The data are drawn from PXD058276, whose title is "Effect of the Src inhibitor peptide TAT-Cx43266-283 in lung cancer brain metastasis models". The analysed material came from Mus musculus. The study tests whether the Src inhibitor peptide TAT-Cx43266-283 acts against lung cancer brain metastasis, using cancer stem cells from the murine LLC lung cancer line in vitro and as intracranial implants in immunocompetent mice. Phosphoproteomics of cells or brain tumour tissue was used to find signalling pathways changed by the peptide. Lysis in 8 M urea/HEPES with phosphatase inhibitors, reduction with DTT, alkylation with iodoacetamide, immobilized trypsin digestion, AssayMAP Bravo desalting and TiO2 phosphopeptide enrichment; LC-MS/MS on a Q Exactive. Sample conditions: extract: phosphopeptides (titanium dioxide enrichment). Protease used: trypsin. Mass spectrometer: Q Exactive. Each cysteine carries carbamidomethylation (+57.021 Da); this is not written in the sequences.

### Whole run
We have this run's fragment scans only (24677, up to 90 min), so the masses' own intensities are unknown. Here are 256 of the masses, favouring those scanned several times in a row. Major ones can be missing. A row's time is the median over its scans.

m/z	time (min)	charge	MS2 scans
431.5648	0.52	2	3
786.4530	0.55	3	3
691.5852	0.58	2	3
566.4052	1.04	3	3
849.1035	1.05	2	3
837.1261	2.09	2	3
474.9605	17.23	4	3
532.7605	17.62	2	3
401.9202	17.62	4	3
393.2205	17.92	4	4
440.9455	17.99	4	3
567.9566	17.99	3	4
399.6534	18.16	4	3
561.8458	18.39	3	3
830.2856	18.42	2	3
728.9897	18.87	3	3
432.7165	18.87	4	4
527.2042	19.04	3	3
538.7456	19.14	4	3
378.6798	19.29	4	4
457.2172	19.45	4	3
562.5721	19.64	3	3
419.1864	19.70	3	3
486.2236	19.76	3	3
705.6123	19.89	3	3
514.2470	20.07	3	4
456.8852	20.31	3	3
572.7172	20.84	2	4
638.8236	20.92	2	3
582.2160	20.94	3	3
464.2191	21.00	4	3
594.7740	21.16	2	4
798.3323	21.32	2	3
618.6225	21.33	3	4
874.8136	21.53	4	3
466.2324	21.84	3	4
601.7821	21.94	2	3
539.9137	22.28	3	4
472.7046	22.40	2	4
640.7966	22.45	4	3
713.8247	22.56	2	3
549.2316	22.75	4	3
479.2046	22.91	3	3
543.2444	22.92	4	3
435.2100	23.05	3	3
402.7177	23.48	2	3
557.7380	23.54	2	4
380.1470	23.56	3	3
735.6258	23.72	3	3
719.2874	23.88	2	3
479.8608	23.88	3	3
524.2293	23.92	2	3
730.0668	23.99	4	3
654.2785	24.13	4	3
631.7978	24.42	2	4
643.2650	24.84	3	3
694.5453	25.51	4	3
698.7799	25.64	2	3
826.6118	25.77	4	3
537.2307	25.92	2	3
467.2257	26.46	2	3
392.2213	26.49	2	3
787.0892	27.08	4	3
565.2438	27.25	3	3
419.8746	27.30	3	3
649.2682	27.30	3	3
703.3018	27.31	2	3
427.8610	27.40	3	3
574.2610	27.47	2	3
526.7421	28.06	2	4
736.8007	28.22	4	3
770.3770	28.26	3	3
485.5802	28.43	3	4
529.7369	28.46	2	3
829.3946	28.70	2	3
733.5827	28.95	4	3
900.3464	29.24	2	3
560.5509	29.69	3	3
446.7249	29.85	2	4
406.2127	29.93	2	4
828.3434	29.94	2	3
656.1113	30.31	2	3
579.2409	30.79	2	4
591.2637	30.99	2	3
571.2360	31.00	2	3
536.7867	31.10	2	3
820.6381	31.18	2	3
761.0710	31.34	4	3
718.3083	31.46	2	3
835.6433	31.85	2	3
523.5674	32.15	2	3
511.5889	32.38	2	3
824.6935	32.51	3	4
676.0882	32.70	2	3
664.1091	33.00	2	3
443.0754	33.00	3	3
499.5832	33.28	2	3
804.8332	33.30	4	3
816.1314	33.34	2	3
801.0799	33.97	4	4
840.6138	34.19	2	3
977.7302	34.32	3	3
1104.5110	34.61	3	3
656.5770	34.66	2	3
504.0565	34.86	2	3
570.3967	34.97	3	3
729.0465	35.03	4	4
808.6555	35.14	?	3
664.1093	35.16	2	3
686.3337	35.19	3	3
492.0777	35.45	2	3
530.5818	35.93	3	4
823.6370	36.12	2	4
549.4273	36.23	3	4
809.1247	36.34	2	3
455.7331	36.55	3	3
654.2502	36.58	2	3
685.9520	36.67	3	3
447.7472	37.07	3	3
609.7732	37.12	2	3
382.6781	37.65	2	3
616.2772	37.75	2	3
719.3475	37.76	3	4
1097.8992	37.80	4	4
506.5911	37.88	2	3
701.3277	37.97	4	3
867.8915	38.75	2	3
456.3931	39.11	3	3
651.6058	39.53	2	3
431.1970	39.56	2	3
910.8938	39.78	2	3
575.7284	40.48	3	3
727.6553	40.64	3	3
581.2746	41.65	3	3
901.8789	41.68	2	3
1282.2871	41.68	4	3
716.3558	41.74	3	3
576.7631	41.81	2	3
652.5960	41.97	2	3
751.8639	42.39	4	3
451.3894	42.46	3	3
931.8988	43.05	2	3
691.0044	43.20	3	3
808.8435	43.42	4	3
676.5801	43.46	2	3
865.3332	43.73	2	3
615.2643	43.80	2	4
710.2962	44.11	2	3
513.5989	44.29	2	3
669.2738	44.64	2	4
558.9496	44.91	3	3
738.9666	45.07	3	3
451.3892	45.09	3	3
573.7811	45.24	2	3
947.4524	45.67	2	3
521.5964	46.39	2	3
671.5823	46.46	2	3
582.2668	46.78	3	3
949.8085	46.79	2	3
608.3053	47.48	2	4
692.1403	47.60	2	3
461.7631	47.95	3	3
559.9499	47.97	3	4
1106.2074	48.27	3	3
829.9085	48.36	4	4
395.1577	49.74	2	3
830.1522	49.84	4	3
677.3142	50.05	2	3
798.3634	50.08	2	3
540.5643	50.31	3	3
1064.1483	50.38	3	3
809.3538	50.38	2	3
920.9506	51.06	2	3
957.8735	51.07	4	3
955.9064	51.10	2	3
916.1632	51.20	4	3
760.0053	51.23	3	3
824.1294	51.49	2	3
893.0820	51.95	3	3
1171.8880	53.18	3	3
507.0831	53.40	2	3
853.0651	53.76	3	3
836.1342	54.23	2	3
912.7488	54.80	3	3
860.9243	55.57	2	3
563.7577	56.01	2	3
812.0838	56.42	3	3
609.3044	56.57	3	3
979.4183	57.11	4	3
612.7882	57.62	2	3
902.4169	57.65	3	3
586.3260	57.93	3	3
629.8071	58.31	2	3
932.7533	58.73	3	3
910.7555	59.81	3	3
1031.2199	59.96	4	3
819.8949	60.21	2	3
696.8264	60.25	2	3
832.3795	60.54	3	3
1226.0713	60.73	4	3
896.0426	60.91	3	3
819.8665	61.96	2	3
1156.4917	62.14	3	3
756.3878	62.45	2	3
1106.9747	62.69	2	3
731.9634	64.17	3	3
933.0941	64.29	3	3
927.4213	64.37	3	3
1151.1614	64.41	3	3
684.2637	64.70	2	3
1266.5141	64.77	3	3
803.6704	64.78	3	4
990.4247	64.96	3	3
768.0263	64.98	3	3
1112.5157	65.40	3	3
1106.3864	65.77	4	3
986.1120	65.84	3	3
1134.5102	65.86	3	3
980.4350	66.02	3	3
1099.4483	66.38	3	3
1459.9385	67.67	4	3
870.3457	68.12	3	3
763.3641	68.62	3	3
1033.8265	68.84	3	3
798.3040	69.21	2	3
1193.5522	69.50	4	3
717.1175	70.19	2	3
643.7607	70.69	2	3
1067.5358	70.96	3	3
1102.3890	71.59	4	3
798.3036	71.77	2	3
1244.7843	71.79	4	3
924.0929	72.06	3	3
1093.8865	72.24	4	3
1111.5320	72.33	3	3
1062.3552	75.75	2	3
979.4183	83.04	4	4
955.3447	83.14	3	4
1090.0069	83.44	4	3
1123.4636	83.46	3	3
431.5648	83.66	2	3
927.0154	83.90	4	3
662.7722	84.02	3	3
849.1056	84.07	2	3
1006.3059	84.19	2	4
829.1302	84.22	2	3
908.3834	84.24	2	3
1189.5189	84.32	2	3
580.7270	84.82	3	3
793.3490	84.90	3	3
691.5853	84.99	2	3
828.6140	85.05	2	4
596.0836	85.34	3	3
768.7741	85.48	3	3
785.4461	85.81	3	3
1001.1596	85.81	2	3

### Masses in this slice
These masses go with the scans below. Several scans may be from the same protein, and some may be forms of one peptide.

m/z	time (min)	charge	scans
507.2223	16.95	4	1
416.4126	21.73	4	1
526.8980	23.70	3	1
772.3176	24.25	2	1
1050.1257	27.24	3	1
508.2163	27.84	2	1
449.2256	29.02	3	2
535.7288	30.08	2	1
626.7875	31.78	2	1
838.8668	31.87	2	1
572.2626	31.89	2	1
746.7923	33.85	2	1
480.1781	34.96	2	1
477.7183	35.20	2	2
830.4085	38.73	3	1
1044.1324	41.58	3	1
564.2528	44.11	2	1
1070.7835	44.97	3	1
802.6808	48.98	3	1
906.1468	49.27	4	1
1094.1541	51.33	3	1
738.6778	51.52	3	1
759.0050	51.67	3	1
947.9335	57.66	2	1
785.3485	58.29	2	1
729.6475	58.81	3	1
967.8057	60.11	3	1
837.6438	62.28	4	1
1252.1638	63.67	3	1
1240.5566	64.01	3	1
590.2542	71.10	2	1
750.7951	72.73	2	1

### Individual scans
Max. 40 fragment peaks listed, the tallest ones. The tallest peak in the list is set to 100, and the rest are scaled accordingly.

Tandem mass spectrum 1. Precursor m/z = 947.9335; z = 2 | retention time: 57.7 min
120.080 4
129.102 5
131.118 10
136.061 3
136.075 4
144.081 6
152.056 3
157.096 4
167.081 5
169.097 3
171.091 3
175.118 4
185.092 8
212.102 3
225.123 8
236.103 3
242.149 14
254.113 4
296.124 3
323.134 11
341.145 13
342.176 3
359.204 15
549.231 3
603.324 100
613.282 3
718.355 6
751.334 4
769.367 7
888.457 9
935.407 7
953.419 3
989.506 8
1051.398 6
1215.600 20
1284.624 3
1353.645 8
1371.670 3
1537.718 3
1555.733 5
Sequences that fit:
- LQPSSS[Phospho]PETGLDPFPSR | 85%
- LQPSS[Phospho]SPETGLDPFPSR | 10%
The fragments leave the site open.
From: Ataxin-2-like protein (Atxn2l, Q7TQH0)
Identified fragments (best match): 603.324 y5, 1215.600 y11, 359.204 y3, 242.149 b2, 888.457 y8, 225.123 b2-NH3, 185.092 int(PS), 989.506 y9, 718.355 y6, 1555.733 y15-H3PO4, 167.081 int(PS-H2O), 175.118 y1, 157.096 int(PS-CO), 120.080 imm. F, 613.282 int(PETGLD), 342.176 y3-NH3, 1284.624 y12-H3PO4

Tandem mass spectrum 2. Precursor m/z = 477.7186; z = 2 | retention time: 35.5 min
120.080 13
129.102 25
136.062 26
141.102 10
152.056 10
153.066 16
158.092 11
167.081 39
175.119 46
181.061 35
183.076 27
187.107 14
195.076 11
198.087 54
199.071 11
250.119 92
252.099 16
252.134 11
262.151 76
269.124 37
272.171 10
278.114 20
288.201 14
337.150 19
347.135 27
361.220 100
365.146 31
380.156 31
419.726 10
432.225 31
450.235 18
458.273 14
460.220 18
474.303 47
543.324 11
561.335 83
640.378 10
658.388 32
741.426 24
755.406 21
Sequences that fit:
- ES[Phospho]PSLVSR | 99%
From: Ataxin-2-like protein (Atxn2l, Q7TQH0)
Identified fragments: 361.220 y3, 561.335 y5, 262.151 y2, 474.303 y4, 175.119 y1, 658.388 y6, 199.071 b2-H3PO4, 158.092 y1-NH3, 543.324 y5-H2O, 640.378 y6-H2O

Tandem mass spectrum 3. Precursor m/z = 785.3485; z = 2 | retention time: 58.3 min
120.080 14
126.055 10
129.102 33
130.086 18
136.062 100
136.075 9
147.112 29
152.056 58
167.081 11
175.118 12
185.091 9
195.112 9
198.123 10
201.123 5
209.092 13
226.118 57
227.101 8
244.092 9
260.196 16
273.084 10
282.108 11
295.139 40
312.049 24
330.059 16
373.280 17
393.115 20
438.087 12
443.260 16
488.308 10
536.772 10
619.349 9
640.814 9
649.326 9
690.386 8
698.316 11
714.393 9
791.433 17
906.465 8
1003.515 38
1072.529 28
Sequences that fit:
- SSPQS[Phospho]PDTAMDLLK | 99%
From: High mobility group protein 2-like 1 (Hmgxb4, Q80Y32)
Identified fragments: 1003.515 y9, 129.102 y1-H2O, 147.112 y1, 1072.529 y10-H3PO4, 393.115 int(PQS[Phospho]), 130.086 y1-NH3, 791.433 y7, 373.280 y3, 260.196 y2, 698.316 y12++, 488.308 y4, 536.772 y10-H3PO4++, 619.349 y5, 649.326 y12-H3PO4++, 690.386 y6, 906.465 y8

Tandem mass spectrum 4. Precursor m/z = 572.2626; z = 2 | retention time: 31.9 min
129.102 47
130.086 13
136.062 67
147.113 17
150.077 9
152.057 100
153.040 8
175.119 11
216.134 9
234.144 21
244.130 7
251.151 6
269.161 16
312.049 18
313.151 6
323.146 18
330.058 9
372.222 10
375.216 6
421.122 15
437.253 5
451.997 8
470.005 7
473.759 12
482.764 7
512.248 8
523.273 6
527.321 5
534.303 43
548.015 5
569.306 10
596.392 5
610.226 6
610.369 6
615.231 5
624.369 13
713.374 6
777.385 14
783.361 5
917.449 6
Sequences that fit:
- KDS[Phospho]AQPPAHL | 99%
From: Copper chaperone for superoxide dismutase (Ccs, Q9WU84)
Identified fragments: 534.303 y5, 269.161 y2, 777.385 b8-H3PO4, 216.134 a2, 512.248 b5-H3PO4, 244.130 b2, 313.151 b3-H3PO4, 251.151 y2-H2O, 523.273 precursor-H3PO4++, 610.226 b5, 917.449 y9-H3PO4, 437.253 y4

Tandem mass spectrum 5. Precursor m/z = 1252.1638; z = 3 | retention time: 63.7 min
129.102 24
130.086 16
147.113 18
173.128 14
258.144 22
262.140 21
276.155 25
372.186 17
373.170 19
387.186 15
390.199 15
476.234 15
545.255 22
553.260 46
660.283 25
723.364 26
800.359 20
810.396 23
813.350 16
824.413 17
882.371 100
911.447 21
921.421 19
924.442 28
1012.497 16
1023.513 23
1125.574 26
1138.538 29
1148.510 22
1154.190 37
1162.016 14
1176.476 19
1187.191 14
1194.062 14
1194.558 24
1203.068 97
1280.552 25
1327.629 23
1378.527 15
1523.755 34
Sequences that fit: no peptide assigned

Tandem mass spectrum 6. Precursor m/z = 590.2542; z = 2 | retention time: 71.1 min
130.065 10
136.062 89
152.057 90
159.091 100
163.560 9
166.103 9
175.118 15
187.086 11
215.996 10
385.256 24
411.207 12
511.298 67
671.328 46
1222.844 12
Sequences that fit:
- [Gln->pyro-Glu]-QIWCGS[Phospho]PIR | 85%
From: Ribosomal oxygenase 2 (Riox2, Q8CD15)
Identified fragments: 159.091 imm. W, 511.298 y5-H3PO4, 671.328 y6-H3PO4, 385.256 y3, 175.118 y1, 411.207 b3

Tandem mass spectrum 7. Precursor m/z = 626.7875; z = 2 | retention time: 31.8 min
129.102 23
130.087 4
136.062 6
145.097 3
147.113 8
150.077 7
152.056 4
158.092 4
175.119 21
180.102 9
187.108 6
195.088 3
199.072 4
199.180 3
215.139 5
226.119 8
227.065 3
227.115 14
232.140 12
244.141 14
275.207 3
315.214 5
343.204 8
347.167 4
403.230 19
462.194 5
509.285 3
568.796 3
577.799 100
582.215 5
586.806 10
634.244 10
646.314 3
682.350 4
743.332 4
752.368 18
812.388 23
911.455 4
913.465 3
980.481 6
Sequences that fit:
- SRVPS[Phospho]AGDVER | 99%
From: Isoform 2 of Mitochondrial import receptor subunit TOM34 (Tomm34, Q9CYG7-2) (or a close relative)
Identified fragments: 577.799 precursor-H3PO4++, 812.388 y8-H3PO4, 175.119 y1, 403.230 y3, 752.368 b8-H3PO4, 244.141 b2, 227.115 b2-NH3, 980.481 b10-H3PO4, 315.214 a3, 911.455 y9-H3PO4, 158.092 y1-NH3, 646.314 y6, 509.285 b5-H3PO4

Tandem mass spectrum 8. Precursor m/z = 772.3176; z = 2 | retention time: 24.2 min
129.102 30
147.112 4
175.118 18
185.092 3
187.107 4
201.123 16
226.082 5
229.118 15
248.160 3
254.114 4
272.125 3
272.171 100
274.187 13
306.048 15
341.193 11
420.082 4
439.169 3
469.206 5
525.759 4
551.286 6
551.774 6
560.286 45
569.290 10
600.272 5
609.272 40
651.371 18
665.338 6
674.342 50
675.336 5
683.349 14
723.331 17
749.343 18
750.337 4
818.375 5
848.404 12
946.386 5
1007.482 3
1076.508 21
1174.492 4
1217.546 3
Sequences that fit:
- VEPSSQS[Phospho]PGRS[Phospho]PR | 90%
From: ELKS/Rab6-interacting/CAST family member 1 (Erc1, Q99MI1)
Identified fragments: 272.171 y2, 609.272 y11-H3PO4++, 175.118 y1, 651.371 y6-H3PO4, 749.343 y6, 723.331 precursor-H3PO4++, 201.123 a2, 229.118 b2, 341.193 y3-H3PO4, 254.114 int(PSS-H2O), 1174.492 b11-H3PO4, 185.092 int(PS), 1217.546 y11-H3PO4, 439.169 y3, 1007.482 b10-H3PO4, 272.125 int(PSS)

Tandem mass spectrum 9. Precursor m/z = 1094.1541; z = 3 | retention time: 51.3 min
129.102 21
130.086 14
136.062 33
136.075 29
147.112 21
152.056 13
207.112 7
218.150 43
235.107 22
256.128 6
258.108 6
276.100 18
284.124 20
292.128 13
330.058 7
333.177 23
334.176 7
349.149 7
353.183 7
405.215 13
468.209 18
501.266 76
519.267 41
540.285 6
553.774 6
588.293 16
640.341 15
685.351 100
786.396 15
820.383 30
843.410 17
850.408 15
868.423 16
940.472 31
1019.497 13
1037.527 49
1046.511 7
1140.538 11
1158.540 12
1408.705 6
Sequences that fit:
- AYLGYQATPSGSSGSLSTSSSSS[Phospho]PPGTPSPADAK | 55%
- AYLGYQATPSGSSGSLSTSSS[Phospho]SSPPGTPSPADAK | 10%
- AYLGYQATPSGSSGSLSTSS[Phospho]SSSPPGTPSPADAK | 5%
The fragments leave the site open.
From: CCAAT/enhancer-binding protein beta (Cebpb, P28033), if the peptide is right
Identified fragments (best match): 685.351 y7, 501.266 y5, 1037.527 y11, 218.150 y2, 519.267 y11++, 940.472 y10, 136.075 imm. Y, 333.177 y3, 235.107 b2, 129.102 y1-H2O, 147.112 y1, 284.124 int(PAD), 468.209 int(PSPAD), 843.410 y9, 588.293 y6, 868.423 b8, 786.396 y8, 850.408 b8-H2O, 130.086 y1-NH3, 405.215 b4, 292.128 int(YQ), 353.183 int(PPGT), 207.112 a2, 349.149 int(GYQ), 334.176 y7-H2O++, 258.108 int(ADA), 553.774 y12-H3PO4++, 256.128 int(PGT)

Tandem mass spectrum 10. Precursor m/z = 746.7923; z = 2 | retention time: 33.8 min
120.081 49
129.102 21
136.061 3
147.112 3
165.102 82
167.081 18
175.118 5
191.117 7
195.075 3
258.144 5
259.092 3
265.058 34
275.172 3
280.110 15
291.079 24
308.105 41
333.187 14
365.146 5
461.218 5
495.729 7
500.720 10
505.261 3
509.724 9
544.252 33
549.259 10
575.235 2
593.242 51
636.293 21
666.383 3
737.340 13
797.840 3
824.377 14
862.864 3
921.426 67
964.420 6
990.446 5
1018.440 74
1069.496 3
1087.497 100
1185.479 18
Sequences that fit:
- FCPS[Phospho]PSTSSEGTR | 99%
From: Deoxycytidine kinase (Dck, P43346)
Identified fragments: 1087.497 y11-H3PO4, 921.426 y9, 593.242 y11++, 120.081 imm. F, 308.105 b2, 265.058 int(PS[Phospho]), 544.252 y11-H3PO4++, 636.293 y6, 1185.479 y11, 280.110 a2, 333.187 y3, 824.377 y8, 737.340 y7, 549.259 y5, 495.729 y10-H3PO4++, 990.446 y10-H3PO4, 175.118 y1, 461.218 y9++

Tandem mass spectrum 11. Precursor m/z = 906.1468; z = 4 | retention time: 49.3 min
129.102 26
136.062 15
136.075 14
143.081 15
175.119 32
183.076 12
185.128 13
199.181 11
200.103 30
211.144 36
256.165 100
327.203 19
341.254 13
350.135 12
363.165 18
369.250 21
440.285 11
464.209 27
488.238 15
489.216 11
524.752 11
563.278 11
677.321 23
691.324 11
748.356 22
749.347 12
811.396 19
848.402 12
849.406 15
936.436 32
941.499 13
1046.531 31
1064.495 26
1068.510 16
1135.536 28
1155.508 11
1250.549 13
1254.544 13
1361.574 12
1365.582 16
Sequences that fit:
- AALLAQYADVT[Phospho]DEEDEADKKDDAGASTANVSSDR | 90%
- AALLAQY[Phospho]ADVTDEEDEADKKDDAGASTANVSSDR | 5%
The fragments leave the site open.
From: Coiled-coil domain-containing protein 43 (Ccdc43, Q9CR29)
Identified fragments (best match): 256.165 b3, 175.119 y1, 936.436 y9, 200.103 int(AQ), 1135.536 y12, 464.209 y4, 1064.495 y11, 677.321 y6, 748.356 y7, 369.250 b4, 811.396 y16++, 363.165 int(AQY), 1365.582 y14, 849.406 y8, 143.081 b2, 136.075 imm. Y, 185.128 int(AL), 341.254 a4, 1254.544 y24-H3PO4++, 1250.549 y13, 1361.574 y26-H3PO4++, 350.135 int(YAD), 563.278 y5, 440.285 b5, 1155.508 y22++

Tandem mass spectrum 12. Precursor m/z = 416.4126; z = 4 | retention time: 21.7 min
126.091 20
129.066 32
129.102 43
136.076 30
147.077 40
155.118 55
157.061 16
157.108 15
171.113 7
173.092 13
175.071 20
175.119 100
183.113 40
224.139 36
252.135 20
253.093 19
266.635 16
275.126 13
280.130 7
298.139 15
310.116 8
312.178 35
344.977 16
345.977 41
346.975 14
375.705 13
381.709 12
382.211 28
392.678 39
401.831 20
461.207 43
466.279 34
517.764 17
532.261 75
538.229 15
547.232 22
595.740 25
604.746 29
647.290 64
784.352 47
Sequences that fit:
- SSS[Phospho]LDGDHHDGYHR | 50%
- SS[Phospho]SLDGDHHDGYHR | 25%
- S[Phospho]SSLDGDHHDGYHR | 20%
The fragments leave the site open.
From: pre-mRNA 3' end processing protein WDR33 (Wdr33, Q8K4P0)
Identified fragments (best match): 175.119 y1, 532.261 y4, 647.290 y5, 784.352 y6, 461.207 y7++, 147.077 a2, 392.678 y6++, 312.178 y2, 136.076 imm. Y, 604.746 y10++, 595.740 y10-H2O++, 547.232 y9++, 175.071 b2, 253.093 int(DH), 157.061 b2-H2O, 266.635 y4++, 157.108 y1-H2O, 538.229 y9-H2O++, 275.126 int(HH), 310.116 int(GDH)

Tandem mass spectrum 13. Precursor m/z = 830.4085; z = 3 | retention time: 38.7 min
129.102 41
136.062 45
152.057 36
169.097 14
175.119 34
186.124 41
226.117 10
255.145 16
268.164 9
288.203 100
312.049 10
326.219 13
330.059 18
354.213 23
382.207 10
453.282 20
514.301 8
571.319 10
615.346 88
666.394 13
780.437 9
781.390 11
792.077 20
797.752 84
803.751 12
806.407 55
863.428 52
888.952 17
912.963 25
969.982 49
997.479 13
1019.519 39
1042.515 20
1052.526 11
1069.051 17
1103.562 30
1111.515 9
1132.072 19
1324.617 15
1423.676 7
Sequences that fit:
- KGS[Phospho]VVNVNPTNTRPQSDTPEIR | 99%
From: Mitogen-activated protein kinase kinase kinase kinase 4 (Map4k4, P97820)
Identified fragments: 288.203 y2, 615.346 y5, 797.752 precursor-H3PO4+++, 806.407 y14++, 863.428 y15++, 969.982 y17++, 186.124 b2, 1019.519 y18++, 175.119 y1, 1103.562 y20-H3PO4++, 912.963 y16++, 354.213 b4-H3PO4, 1042.515 y9, 453.282 b5-H3PO4, 1132.072 y21-H3PO4++, 1069.051 y19++, 888.952 b17-H3PO4++, 255.145 b3-H3PO4, 169.097 b2-NH3, 666.394 b7-H3PO4, 1052.526 b20-H3PO4++, 226.117 int(PQ), 780.437 b8-H3PO4, 514.301 y4

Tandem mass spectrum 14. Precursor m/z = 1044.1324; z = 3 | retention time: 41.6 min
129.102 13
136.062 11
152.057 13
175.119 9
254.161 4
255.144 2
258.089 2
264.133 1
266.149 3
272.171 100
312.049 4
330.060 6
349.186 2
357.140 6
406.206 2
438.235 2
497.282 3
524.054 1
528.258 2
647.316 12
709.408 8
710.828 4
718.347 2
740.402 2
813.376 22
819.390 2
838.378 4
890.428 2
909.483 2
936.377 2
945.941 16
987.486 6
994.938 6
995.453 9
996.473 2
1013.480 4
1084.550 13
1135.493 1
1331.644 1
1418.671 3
Sequences that fit:
- AAKPCPTEASPPAASPSGDSS[Phospho]PPATAPYDPR | 35%
- AAKPCPTEASPPAAS[Phospho]PSGDSSPPATAPYDPR | 30%
- AAKPCPTEASPPAASPSGDS[Phospho]SPPATAPYDPR | 10%
- AAKPCPTEAS[Phospho]PPAASPSGDSSPPATAPYDPR | 5%
The fragments leave the site open.
From: Zinc finger CCCH domain-containing protein 4 (Zc3h4, Q6ZPZ3)
Identified fragments (best match): 272.171 y2, 1084.550 y10, 647.316 y5, 175.119 y1, 995.453 b10-H2O, 357.140 int(PSGD), 987.486 y9, 1013.480 b10, 838.378 b8-NH3, 254.161 y2-H2O, 1418.671 b15-H2O, 266.149 int(PPA), 438.235 int(PPATA), 819.390 y7, 718.347 y6, 258.089 int(PC), 255.144 y2-NH3, 528.258 b5, 890.428 y8, 1331.644 b14-H2O

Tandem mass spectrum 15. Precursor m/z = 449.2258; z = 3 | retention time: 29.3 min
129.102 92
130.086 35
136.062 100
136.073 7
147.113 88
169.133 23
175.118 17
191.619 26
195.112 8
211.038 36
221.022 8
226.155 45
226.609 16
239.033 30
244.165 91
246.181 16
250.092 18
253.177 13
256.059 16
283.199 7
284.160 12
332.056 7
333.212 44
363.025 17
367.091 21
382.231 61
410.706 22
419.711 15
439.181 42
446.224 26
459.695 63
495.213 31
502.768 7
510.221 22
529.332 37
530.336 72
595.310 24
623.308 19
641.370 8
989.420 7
Sequences that fit:
- RRS[Phospho]PPEDAIPK | 99%
From: Regulator of chromosome condensation (Rcc1, Q8VE37)
Identified fragments: 129.102 y1-H2O, 244.165 y2, 147.113 y1, 459.695 b7++, 382.231 b3-H3PO4, 226.155 y2-H2O, 439.181 int(PPED), 130.086 y1-NH3, 495.213 b8++, 191.619 b3-H3PO4++, 446.224 b8-H3PO4++, 410.706 b7-H3PO4++, 510.221 int(PPEDA), 502.768 b9-H3PO4++, 989.420 b8

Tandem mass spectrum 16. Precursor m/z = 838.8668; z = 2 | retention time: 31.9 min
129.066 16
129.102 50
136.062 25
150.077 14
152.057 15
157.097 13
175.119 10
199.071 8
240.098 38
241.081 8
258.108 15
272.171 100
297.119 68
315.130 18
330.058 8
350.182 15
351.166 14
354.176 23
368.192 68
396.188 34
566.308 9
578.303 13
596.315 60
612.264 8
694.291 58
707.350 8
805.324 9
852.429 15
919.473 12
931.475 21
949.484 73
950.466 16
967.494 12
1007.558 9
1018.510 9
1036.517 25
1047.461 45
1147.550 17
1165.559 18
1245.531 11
Sequences that fit:
- EQGVESPGAQPASS[Phospho]PR | 90%
- EQGVESPGAQPAS[Phospho]SPR | 10%
The fragments leave the site open.
From: Alpha-taxilin (Txlna, Q6PAM1)
Identified fragments (best match): 272.171 y2, 949.484 y10-H3PO4, 368.192 int(AQPA), 297.119 b3-H2O, 596.315 y6-H3PO4, 694.291 y6, 129.102 int(GV-CO), 1047.461 y10, 240.098 b2-H2O, 396.188 b4-H2O, 1036.517 y11-H3PO4, 354.176 int(PGAQ), 1165.559 y12-H3PO4, 315.130 b3, 129.066 int(GA), 258.108 b2, 852.429 y9-H3PO4, 157.097 int(GV), 1245.531 y12-H2O, 175.119 y1, 805.324 y7-NH3, 241.081 b2-NH3, 612.264 b6-H2O

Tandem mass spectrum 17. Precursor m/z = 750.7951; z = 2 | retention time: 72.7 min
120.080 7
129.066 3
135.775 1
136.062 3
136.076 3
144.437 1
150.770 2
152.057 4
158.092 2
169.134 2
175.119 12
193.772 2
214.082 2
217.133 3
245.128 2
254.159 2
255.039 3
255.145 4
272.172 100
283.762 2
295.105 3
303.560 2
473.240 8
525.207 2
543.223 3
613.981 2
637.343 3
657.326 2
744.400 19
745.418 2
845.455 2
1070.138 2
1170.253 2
Sequences that fit:
- S[Phospho]SSS[Phospho]FTPFIDPR | 25%
- SS[Phospho]SS[Phospho]FTPFIDPR | 25%
- S[Phospho]SS[Phospho]SFTPFIDPR | 15%
- SS[Phospho]S[Phospho]SFTPFIDPR | 10%
The fragments leave the site open.
From: Mitogen-activated protein kinase kinase kinase kinase 4 (Map4k4, P97820), if the peptide is right
Identified fragments (best match): 272.172 y2, 744.400 y6, 175.119 y1, 473.240 int(PFID), 120.080 imm. F, 255.145 y2-NH3, 255.039 b2, 217.133 int(PF-CO), 245.128 int(PF), 254.159 y2-H2O, 845.455 y7, 158.092 y1-NH3

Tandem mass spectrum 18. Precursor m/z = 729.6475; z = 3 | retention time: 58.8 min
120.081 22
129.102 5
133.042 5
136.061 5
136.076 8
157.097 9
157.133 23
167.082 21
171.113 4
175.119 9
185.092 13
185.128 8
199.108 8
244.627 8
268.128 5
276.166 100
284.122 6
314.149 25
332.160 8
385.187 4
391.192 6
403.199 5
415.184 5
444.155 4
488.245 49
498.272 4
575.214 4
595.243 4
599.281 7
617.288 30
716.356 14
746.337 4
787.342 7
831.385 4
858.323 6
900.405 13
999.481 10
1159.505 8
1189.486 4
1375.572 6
Sequences that fit:
- ALPSFPTSECVS[Phospho]DVEPDTR | 99%
From: ATP-dependent RNA helicase DDX54 (Ddx54, Q8K4L0)
Identified fragments: 276.166 y2, 488.245 y4, 617.288 y5, 314.149 int(PSF-H2O), 157.133 a2, 120.081 imm. F, 167.082 int(PS-H2O), 716.356 y6, 900.405 y8-H3PO4, 185.092 int(PS), 999.481 y9-H3PO4, 175.119 y1, 157.097 int(PS-CO), 244.627 y4++, 332.160 int(PSF), 1159.505 y10-H3PO4, 185.128 b2, 199.108 int(PT), 787.342 y14-H3PO4++, 599.281 y5-H2O, 391.192 y3, 1375.572 y12-H3PO4, 415.184 int(PTSE), 133.042 imm. C(cam), 575.214 int(PTSEC), 831.385 y7, 498.272 b5-H2O, 171.113 int(PT-CO)

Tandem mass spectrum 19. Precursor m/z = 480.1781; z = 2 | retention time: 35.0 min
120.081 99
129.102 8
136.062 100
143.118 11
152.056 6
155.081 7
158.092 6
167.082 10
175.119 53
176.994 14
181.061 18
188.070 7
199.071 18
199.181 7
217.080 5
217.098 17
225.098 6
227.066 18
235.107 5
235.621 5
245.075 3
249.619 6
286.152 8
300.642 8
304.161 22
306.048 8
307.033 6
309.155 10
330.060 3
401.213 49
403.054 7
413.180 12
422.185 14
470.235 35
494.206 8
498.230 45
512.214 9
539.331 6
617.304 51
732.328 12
Sequences that fit:
- EDFS[Phospho]PER | 98%
From: E3 ubiquitin-protein ligase RBBP6 (Rbbp6, P97868)
Identified fragments: 120.081 imm. F, 175.119 y1, 617.304 y5-H3PO4, 401.213 y3, 470.235 y4-H3PO4, 304.161 y2, 227.066 b2-H2O, 732.328 y6-H3PO4, 309.155 y5-H3PO4++, 286.152 y2-H2O, 158.092 y1-NH3, 217.080 a2, 235.621 y4-H3PO4++, 245.075 b2

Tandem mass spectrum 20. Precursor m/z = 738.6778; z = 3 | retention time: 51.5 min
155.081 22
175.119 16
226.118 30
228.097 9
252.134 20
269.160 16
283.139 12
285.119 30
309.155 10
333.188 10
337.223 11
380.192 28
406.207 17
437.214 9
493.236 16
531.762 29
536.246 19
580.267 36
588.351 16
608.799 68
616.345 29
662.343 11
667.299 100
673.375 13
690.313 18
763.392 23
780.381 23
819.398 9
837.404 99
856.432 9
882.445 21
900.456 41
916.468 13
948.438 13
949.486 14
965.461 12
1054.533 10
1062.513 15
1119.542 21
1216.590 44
Sequences that fit:
- S[Phospho]TGGPPGPGPLPGPQGLSSSSGSR | 75%
- ST[Phospho]GGPPGPGPLPGPQGLSSSSGSR | 25%
The fragments leave the site open.
From: Arf-GAP with GTPase, ANK repeat and PH domain-containing protein 2 (Agap2, Q3UHD9)
Identified fragments (best match): 667.299 y7, 837.404 y9, 608.799 y13++, 1216.590 y13, 900.456 b11-H3PO4, 580.267 y6, 226.118 int(PQ), 285.119 b4-H3PO4, 531.762 y11++, 380.192 int(PGPQ), 780.381 y8, 155.081 int(GP), 1119.542 y12, 252.134 int(GPP), 536.246 b7-H3PO4, 690.313 b9-H3PO4, 406.207 y4, 493.236 y5, 175.119 y1, 1062.513 y11, 916.468 y20++, 948.438 y10-NH3, 965.461 y10, 283.139 int(GPQ), 1054.533 b13-H3PO4, 309.155 int(GGPP), 819.398 y9-H2O, 437.214 int(PGPQG), 228.097 b3-H3PO4

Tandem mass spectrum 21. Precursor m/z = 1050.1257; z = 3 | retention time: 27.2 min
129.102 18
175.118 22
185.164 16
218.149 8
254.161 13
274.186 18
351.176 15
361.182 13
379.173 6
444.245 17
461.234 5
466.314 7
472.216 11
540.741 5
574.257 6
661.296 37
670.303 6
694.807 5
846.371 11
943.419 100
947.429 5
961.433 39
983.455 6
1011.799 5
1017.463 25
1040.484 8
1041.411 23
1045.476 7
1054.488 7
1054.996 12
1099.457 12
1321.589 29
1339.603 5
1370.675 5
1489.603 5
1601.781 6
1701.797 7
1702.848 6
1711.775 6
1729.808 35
Sequences that fit:
- LVPRPGSGSSSGSSNSGSQPGSHPGSQSGS[Phospho]GER | 55%
- LVPRPGSGSSSGSSNSGSQPGSHPGSQS[Phospho]GSGER | 30%
The fragments leave the site open.
From: Mitogen-activated protein kinase kinase kinase kinase 4 (Map4k4, P97820)
Identified fragments (best match): 943.419 y10-H3PO4, 661.296 y14-H3PO4++, 1729.808 b19, 1321.589 y14-H3PO4, 1017.463 precursor-H3PO4+++, 1041.411 y10, 175.118 y1, 185.164 a2, 361.182 y3, 254.161 int(PR), 1054.996 b23++ isotope, 846.371 y9-H3PO4, 472.216 y10-H3PO4++, 1045.476 b23-H2O++, 466.314 b4, 1054.488 b23++, 574.257 y6-H3PO4, 379.173 int(PGSH), 1711.775 b19-H2O, 540.741 y11-H3PO4++, 1370.675 b15

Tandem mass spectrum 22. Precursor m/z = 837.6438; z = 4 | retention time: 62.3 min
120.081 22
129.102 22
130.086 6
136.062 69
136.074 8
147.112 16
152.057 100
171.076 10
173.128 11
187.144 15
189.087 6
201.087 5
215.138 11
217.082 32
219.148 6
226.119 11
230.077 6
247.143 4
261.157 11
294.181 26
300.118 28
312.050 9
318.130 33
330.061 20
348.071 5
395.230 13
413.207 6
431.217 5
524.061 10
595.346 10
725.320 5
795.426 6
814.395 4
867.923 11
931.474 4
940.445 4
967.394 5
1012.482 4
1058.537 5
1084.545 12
Sequences that fit:
- TDTLFVLPSRDDAT[Phospho]PVRDEPMDAESITFK isolated at M+1 | 50%
- TDTLFVLPS[Phospho]RDDATPVRDEPMDAESITFK isolated at M+1 | 40%
The fragments leave the site open.
From: E3 ubiquitin-protein ligase RBBP6 (Rbbp6, P97868)
Identified fragments (best match): 318.130 b3, 217.082 b2, 300.118 b3-H2O, 294.181 y2, 120.081 imm. F, 129.102 y1-H2O, 147.112 y1, 395.230 y3, 867.923 y15++, 595.346 y5, 130.086 y1-NH3, 795.426 y7, 413.207 b4-H2O, 189.087 a2, 431.217 b4

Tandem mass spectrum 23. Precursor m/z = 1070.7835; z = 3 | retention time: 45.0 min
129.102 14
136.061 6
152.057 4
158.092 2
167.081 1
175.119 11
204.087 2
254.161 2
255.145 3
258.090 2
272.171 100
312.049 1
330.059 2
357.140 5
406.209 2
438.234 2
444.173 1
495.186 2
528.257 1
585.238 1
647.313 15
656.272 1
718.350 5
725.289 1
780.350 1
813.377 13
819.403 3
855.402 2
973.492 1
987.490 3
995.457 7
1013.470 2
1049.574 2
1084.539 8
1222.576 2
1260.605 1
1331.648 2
Sequences that fit:
- AAKPCPTEASPPAAS[Phospho]PSGDSS[Phospho]PPATAPYDPR | 25%
- AAKPCPTEAS[Phospho]PPAASPSGDSS[Phospho]PPATAPYDPR | 20%
- AAKPCPTEAS[Phospho]PPAAS[Phospho]PSGDSSPPATAPYDPR | 10%
- AAKPCPTEASPPAAS[Phospho]PSGDS[Phospho]SPPATAPYDPR | 5%
The fragments leave the site open.
From: Zinc finger CCCH domain-containing protein 4 (Zc3h4, Q6ZPZ3), if the peptide is right
Identified fragments (best match): 272.171 y2, 647.313 y5, 175.119 y1, 1084.539 y10, 995.457 b10-H2O, 718.350 y6, 357.140 int(PSGD), 987.490 y9, 819.403 y7, 255.145 y2-NH3, 258.090 int(PC), 855.402 b8, 254.161 y2-H2O, 1331.648 b14-H2O, 1013.470 b10, 438.234 int(PPATA), 158.092 y1-NH3, 528.257 b5, 444.173 int(PSGDS), 1260.605 b13-H2O, 656.272 int(PCPTEA)

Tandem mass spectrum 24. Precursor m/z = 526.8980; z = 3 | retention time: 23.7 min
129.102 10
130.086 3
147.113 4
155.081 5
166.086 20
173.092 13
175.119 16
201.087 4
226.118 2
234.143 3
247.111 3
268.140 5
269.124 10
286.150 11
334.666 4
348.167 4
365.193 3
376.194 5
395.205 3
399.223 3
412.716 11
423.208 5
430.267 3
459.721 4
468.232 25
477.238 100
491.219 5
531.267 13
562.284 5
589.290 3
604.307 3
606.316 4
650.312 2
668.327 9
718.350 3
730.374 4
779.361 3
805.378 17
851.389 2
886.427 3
Sequences that fit:
- AEGSLHSS[Phospho]PAGPSSSK | 70%
- AEGSLHS[Phospho]SPAGPSSSK | 10%
The fragments leave the site open.
From: Zinc finger CCCH domain-containing protein 4 (Zc3h4, Q6ZPZ3)
Identified fragments (best match): 173.092 a2, 129.102 y1-H2O, 562.284 y6, 201.087 b2, 730.374 y8, 147.113 y1, 234.143 y2, 130.086 y1-NH3, 886.427 y10-H3PO4

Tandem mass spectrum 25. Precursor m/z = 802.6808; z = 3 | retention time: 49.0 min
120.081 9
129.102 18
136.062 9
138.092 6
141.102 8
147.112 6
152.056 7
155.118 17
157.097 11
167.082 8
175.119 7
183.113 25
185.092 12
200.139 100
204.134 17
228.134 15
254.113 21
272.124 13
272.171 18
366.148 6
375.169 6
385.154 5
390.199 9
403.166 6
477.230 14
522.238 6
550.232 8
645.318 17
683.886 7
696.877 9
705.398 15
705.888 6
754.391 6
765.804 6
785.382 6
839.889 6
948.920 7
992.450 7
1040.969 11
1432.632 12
Sequences that fit:
- NLPSSMFVSSDDASRS[Phospho]PASGEGK | 55%
- NLPSSMFVSSDDAS[Phospho]RSPASGEGK | 15%
- NLPSSMFVSS[Phospho]DDASRSPASGEGK | 10%
- NLPSSMFVS[Phospho]SDDASRSPASGEGK | 10%
The fragments leave the site open.
From: Lariat debranching enzyme (Dbr1, Q923B1)
Identified fragments (best match): 200.139 a2, 254.113 int(PSS-H2O), 129.102 y1-H2O, 204.134 y2, 645.318 y7, 228.134 b2, 477.230 y5, 272.124 int(PSS), 185.092 int(PS), 1432.632 y15-H3PO4, 1040.969 y21-H3PO4++, 157.097 int(PS-CO), 120.081 imm. F, 390.199 y4, 167.082 int(PS-H2O), 550.232 int(PSSMF), 992.450 y20-H3PO4++, 948.920 y19-H3PO4++, 839.889 y17-H3PO4++, 147.112 y1, 765.804 y15++, 366.148 int(SMF), 403.166 int(PSSM)

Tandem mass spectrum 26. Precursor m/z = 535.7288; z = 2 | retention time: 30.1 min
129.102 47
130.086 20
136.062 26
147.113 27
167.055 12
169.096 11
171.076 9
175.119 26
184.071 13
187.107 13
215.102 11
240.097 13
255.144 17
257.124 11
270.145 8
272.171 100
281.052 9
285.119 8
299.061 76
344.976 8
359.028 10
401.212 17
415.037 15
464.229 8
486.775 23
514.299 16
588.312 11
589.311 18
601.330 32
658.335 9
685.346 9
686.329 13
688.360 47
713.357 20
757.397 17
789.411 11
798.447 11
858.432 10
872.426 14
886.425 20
Sequences that fit:
- NS[Phospho]TSSIEPR | 99%
From: Mitogen-activated protein kinase kinase kinase kinase 4 (Map4k4, P97820)
Identified fragments: 272.171 y2, 688.360 y6, 601.330 y5, 175.119 y1, 255.144 y2-NH3, 401.212 y3, 514.299 y4, 184.071 b2-H3PO4, 789.411 y7, 858.432 y8-H3PO4, 285.119 b3-H3PO4

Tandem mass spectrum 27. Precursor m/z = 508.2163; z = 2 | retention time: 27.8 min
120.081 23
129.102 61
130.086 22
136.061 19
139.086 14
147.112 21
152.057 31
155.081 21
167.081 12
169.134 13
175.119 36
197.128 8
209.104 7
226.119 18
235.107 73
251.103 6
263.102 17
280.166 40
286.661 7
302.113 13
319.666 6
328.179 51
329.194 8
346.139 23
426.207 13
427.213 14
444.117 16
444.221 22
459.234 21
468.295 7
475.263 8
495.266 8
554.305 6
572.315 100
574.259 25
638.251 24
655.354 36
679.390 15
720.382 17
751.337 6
Sequences that fit:
- DFT[Phospho]PGRDK | 98%
From: E3 ubiquitin-protein ligase RBBP6 (Rbbp6, P97868)
Identified fragments: 572.315 y5, 235.107 a2, 129.102 y1-H2O, 328.179 y6-H3PO4++, 655.354 y6-H3PO4, 120.081 imm. F, 346.139 b3-H3PO4, 130.086 y1-NH3, 147.112 y1, 155.081 int(PG), 263.102 b2, 444.117 b3, 426.207 int(PGRD), 475.263 y4, 286.661 y5++, 554.305 y5-H2O

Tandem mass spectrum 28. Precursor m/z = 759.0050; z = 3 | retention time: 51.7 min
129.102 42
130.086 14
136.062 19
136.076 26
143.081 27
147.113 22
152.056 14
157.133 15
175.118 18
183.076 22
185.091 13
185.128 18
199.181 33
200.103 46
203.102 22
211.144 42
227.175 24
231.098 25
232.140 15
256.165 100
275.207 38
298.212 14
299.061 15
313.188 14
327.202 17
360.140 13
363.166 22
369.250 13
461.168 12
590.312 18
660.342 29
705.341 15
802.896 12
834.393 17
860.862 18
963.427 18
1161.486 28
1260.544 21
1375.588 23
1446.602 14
Against scan 11, the neutral mass is about 1346.56 Da lighter. Recurring here: scan 11's b2, b3 and b4.
Sequences that fit:
- AALLAQYADVT[Phospho]DEEDEADKK | 98%
From: Coiled-coil domain-containing protein 43 (Ccdc43, Q9CR29)
Identified fragments: 256.165 b3, 200.103 int(AQ), 129.102 y1-H2O, 275.207 y2, 199.181 int(LL-CO), 1161.486 y10-H3PO4, 143.081 b2, 136.076 imm. Y, 227.175 int(LL), 1375.588 y12-H3PO4, 147.113 y1, 363.166 int(AQY), 1260.544 y11-H3PO4, 590.312 y5, 963.427 y8, 185.128 int(AL), 834.393 y7, 157.133 int(AL-CO), 705.341 y6, 313.188 int(LAQ), 130.086 y1-NH3, 298.212 int(ALL), 369.250 b4

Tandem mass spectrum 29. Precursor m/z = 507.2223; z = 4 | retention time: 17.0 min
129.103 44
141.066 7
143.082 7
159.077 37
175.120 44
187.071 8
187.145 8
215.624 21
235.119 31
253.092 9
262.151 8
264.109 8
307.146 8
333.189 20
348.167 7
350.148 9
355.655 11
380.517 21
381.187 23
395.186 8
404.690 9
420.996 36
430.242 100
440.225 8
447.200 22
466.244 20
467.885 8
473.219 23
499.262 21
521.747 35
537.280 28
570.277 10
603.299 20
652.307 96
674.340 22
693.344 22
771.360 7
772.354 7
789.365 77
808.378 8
Sequences that fit:
- DAPRPDHPPHDGHS[Phospho]PASR | 99%
From: pre-mRNA 3' end processing protein WDR33 (Wdr33, Q8K4P0)
Identified fragments: 430.242 y4, 652.307 b6, 789.365 b7, 175.120 y1, 159.077 a2, 521.747 y10-H3PO4++, 235.119 int(HP), 537.280 b5, 473.219 y9-H3PO4++, 447.200 int(PDHP), 693.344 y7-H3PO4, 499.262 y5-H3PO4, 215.624 y4++, 603.299 int(PRPDH), 466.244 int(PRPD), 333.189 y3, 570.277 y11-H3PO4++, 253.092 int(DH), 350.148 int(PDH), 404.690 y8-H3PO4++, 808.378 y8-H3PO4, 262.151 y2, 395.186 b7++, 440.225 b4, 187.071 b2, 771.360 b7-H2O

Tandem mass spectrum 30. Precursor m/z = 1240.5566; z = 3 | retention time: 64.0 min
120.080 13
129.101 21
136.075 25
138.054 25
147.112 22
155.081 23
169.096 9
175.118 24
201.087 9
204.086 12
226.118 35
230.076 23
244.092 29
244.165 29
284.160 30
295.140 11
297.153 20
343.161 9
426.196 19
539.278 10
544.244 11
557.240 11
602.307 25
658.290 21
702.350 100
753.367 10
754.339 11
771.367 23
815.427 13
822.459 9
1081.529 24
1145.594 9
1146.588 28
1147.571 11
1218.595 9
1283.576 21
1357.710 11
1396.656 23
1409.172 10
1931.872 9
Sequences that fit:
- TLS[Phospho]MENIQSLNAAYATSGPMYLSDHENVGAETPK | 60%
- T[Phospho]LSMENIQSLNAAYATSGPMYLSDHENVGAETPK | 25%
The fragments leave the site open.
From: ELKS/Rab6-interacting/CAST family member 1 (Erc1, Q99MI1)
Identified fragments (best match): 284.160 b3-H3PO4, 244.165 y2, 602.307 y6, 136.075 imm. Y, 1081.529 y10, 1396.656 y13, 771.367 b7-H3PO4, 147.112 y1, 658.290 b6-H3PO4, 1283.576 y12, 129.101 y1-H2O, 815.427 y8, 544.244 b5-H3PO4, 1931.872 y18, 343.161 int(ENV)

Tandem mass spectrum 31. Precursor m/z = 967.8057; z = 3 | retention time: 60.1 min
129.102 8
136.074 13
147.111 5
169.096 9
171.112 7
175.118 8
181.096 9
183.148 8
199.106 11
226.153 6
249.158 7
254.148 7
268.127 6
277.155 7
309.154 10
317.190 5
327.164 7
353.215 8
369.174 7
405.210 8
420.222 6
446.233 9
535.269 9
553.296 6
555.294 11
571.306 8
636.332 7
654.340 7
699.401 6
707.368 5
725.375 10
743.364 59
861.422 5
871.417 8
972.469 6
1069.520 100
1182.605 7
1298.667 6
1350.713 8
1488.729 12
Sequences that fit:
- TAPTSTIAPGVVMASS[Phospho]PALPTQPAEEAAR | 45%
- TAPTS[Phospho]TIAPGVVMASSPALPTQPAEEAAR | 15%
- TAPTSTIAPGVVMAS[Phospho]SPALPTQPAEEAAR | 10%
- T[Phospho]APTSTIAPGVVMASSPALPTQPAEEAAR | 10%
The fragments leave the site open.
From: Cyclic AMP-responsive element-binding protein 1 (Creb1, Q01147), if the peptide is right
Identified fragments (best match): 1069.520 y10, 743.364 y7, 199.106 int(PT), 555.294 int(PGVVMA), 309.154 int(PTQ-H2O), 725.375 b8-H2O, 169.096 int(AP), 446.233 y4, 181.096 int(PT-H2O), 535.269 y10++, 175.118 y1, 871.417 y8, 353.215 int(PGVV), 571.306 int(PTSTIA), 654.340 b7-H2O, 254.148 int(PGV), 171.112 int(PT-CO), 327.164 int(PTQ), 1182.605 y11, 972.469 y9, 317.190 y3

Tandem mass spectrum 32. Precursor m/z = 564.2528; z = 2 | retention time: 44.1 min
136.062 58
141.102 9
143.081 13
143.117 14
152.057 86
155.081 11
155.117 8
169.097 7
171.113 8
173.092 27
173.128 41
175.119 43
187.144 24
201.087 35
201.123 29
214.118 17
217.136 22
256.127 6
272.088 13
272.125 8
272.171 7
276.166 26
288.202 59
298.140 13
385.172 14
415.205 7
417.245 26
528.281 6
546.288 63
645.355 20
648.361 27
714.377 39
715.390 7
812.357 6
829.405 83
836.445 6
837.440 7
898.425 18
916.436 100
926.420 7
Sequences that fit:
- LSDS[Phospho]VEELR | 99%
From: Isoform 2 of Mitochondrial import receptor subunit TOM34 (Tomm34, Q9CYG7-2)
Identified fragments: 916.436 y8-H3PO4, 829.405 y7-H3PO4, 546.288 y4, 288.202 y2, 175.119 y1, 173.128 a2, 714.377 y6-H3PO4, 201.123 b2, 417.245 y3, 645.355 y5, 385.172 b4-H3PO4, 298.140 b3-H2O, 415.205 y7-H3PO4++, 528.281 y4-H2O, 812.357 y6

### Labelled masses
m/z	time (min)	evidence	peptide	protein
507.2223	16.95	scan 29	DAPRPDHPPHDGHS[Phospho]PASR	Wdr33
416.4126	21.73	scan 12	SSS[Phospho]LDGDHHDGYHR (site uncertain)	Wdr33
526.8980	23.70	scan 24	AEGSLHSS[Phospho]PAGPSSSK (site uncertain)	Zc3h4
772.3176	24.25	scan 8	VEPSSQS[Phospho]PGRS[Phospho]PR	Erc1
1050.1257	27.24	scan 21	LVPRPGSGSSSGSSNSGSQPGSHPGSQSGS[Phospho]GER (site uncertain)	Map4k4
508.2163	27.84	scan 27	DFT[Phospho]PGRDK	Rbbp6
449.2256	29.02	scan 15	RRS[Phospho]PPEDAIPK	Rcc1
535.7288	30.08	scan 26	NS[Phospho]TSSIEPR	Map4k4
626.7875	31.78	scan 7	SRVPS[Phospho]AGDVER	Tomm34 (or a close relative)
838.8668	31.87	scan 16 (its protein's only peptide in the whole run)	EQGVESPGAQPASS[Phospho]PR (site uncertain)	Txlna (rests on one peptide)
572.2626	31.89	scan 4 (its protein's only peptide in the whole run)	KDS[Phospho]AQPPAHL	Ccs (rests on one peptide)
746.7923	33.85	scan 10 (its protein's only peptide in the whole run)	FCPS[Phospho]PSTSSEGTR	Dck (rests on one peptide)
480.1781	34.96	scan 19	EDFS[Phospho]PER	Rbbp6
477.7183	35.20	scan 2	ES[Phospho]PSLVSR	Atxn2l
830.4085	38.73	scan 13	KGS[Phospho]VVNVNPTNTRPQSDTPEIR	Map4k4
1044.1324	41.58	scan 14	AAKPCPTEASPPAASPSGDSS[Phospho]PPATAPYDPR (site uncertain)	Zc3h4
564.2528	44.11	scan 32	LSDS[Phospho]VEELR	Tomm34
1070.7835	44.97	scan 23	AAKPCPTEASPPAAS[Phospho]PSGDSS[Phospho]PPATAPYDPR (only a guess)	Zc3h4, if the peptide is right
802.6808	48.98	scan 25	NLPSSMFVSSDDASRS[Phospho]PASGEGK (site uncertain)	Dbr1
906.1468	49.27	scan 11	AALLAQYADVT[Phospho]DEEDEADKKDDAGASTANVSSDR (site uncertain)	Ccdc43
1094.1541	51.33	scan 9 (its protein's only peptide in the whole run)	AYLGYQATPSGSSGSLSTSSSSS[Phospho]PPGTPSPADAK (uncertain)	Cebpb, if the peptide is right (rests on one peptide)
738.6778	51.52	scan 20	S[Phospho]TGGPPGPGPLPGPQGLSSSSGSR (site uncertain)	Agap2
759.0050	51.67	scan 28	AALLAQYADVT[Phospho]DEEDEADKK	Ccdc43
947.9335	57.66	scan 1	LQPSSS[Phospho]PETGLDPFPSR (site uncertain)	Atxn2l
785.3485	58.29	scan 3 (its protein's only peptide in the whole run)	SSPQS[Phospho]PDTAMDLLK	Hmgxb4 (rests on one peptide)
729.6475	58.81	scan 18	ALPSFPTSECVS[Phospho]DVEPDTR	Ddx54
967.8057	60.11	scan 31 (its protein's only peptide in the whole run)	TAPTSTIAPGVVMASS[Phospho]PALPTQPAEEAAR (only a guess)	Creb1, if the peptide is right (rests on one peptide)
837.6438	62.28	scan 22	TDTLFVLPSRDDAT[Phospho]PVRDEPMDAESITFK isolated at M+1 (site uncertain)	Rbbp6
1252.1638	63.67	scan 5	unknown	-
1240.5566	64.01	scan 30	TLS[Phospho]MENIQSLNAAYATSGPMYLSDHENVGAETPK (site uncertain)	Erc1
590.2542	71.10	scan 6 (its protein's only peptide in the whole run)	[Gln->pyro-Glu]-QIWCGS[Phospho]PIR	Riox2 (rests on one peptide)
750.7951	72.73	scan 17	S[Phospho]SSS[Phospho]FTPFIDPR (only a guess)	Map4k4, if the peptide is right

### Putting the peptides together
- Scans 1 and 2: 2 peptides of Ataxin-2-like protein (Atxn2l, Q7TQH0). These scans cover residues 336-343 and 557-573 of its 1049 residues.
- Scans 7 and 32: 2 peptides of Isoform 2 of Mitochondrial import receptor subunit TOM34 (Tomm34, Q9CYG7-2). These scans cover residues 5-13 and 182-192 of its 309 residues. 1 of the peptides could also come from a close relative.
- Scans 8 and 30: 2 peptides of ELKS/Rab6-interacting/CAST family member 1 (Erc1, Q99MI1). These scans cover residues 11-23 and 53-86 of its 1120 residues.
- Scans 11 and 28: 2 peptides of Coiled-coil domain-containing protein 43 (Ccdc43, Q9CR29). These scans cover residues 127-160 of its 222 residues.
- Scans 12 and 29: 2 peptides of pre-mRNA 3' end processing protein WDR33 (Wdr33, Q8K4P0). These scans cover residues 1191-1208 and 1271-1284 of its 1330 residues.
- Scans 13, 21 and 26: 3 peptides of Mitogen-activated protein kinase kinase kinase kinase 4 (Map4k4, P97820). These scans cover residues 645-653, 662-694 and 892-913 of its 1233 residues. Scan 17 may belong here too.
- Scans 14 and 24: 2 peptides of Zinc finger CCCH domain-containing protein 4 (Zc3h4, Q6ZPZ3). These scans cover residues 910-925 and 1095-1125 of its 1304 residues. Scan 23 may belong here too.
- Scans 19, 22 and 27: 3 peptides of E3 ubiquitin-protein ligase RBBP6 (Rbbp6, P97868). These scans cover residues 859-865, 972-1000 and 1467-1474 of its 1790 residues.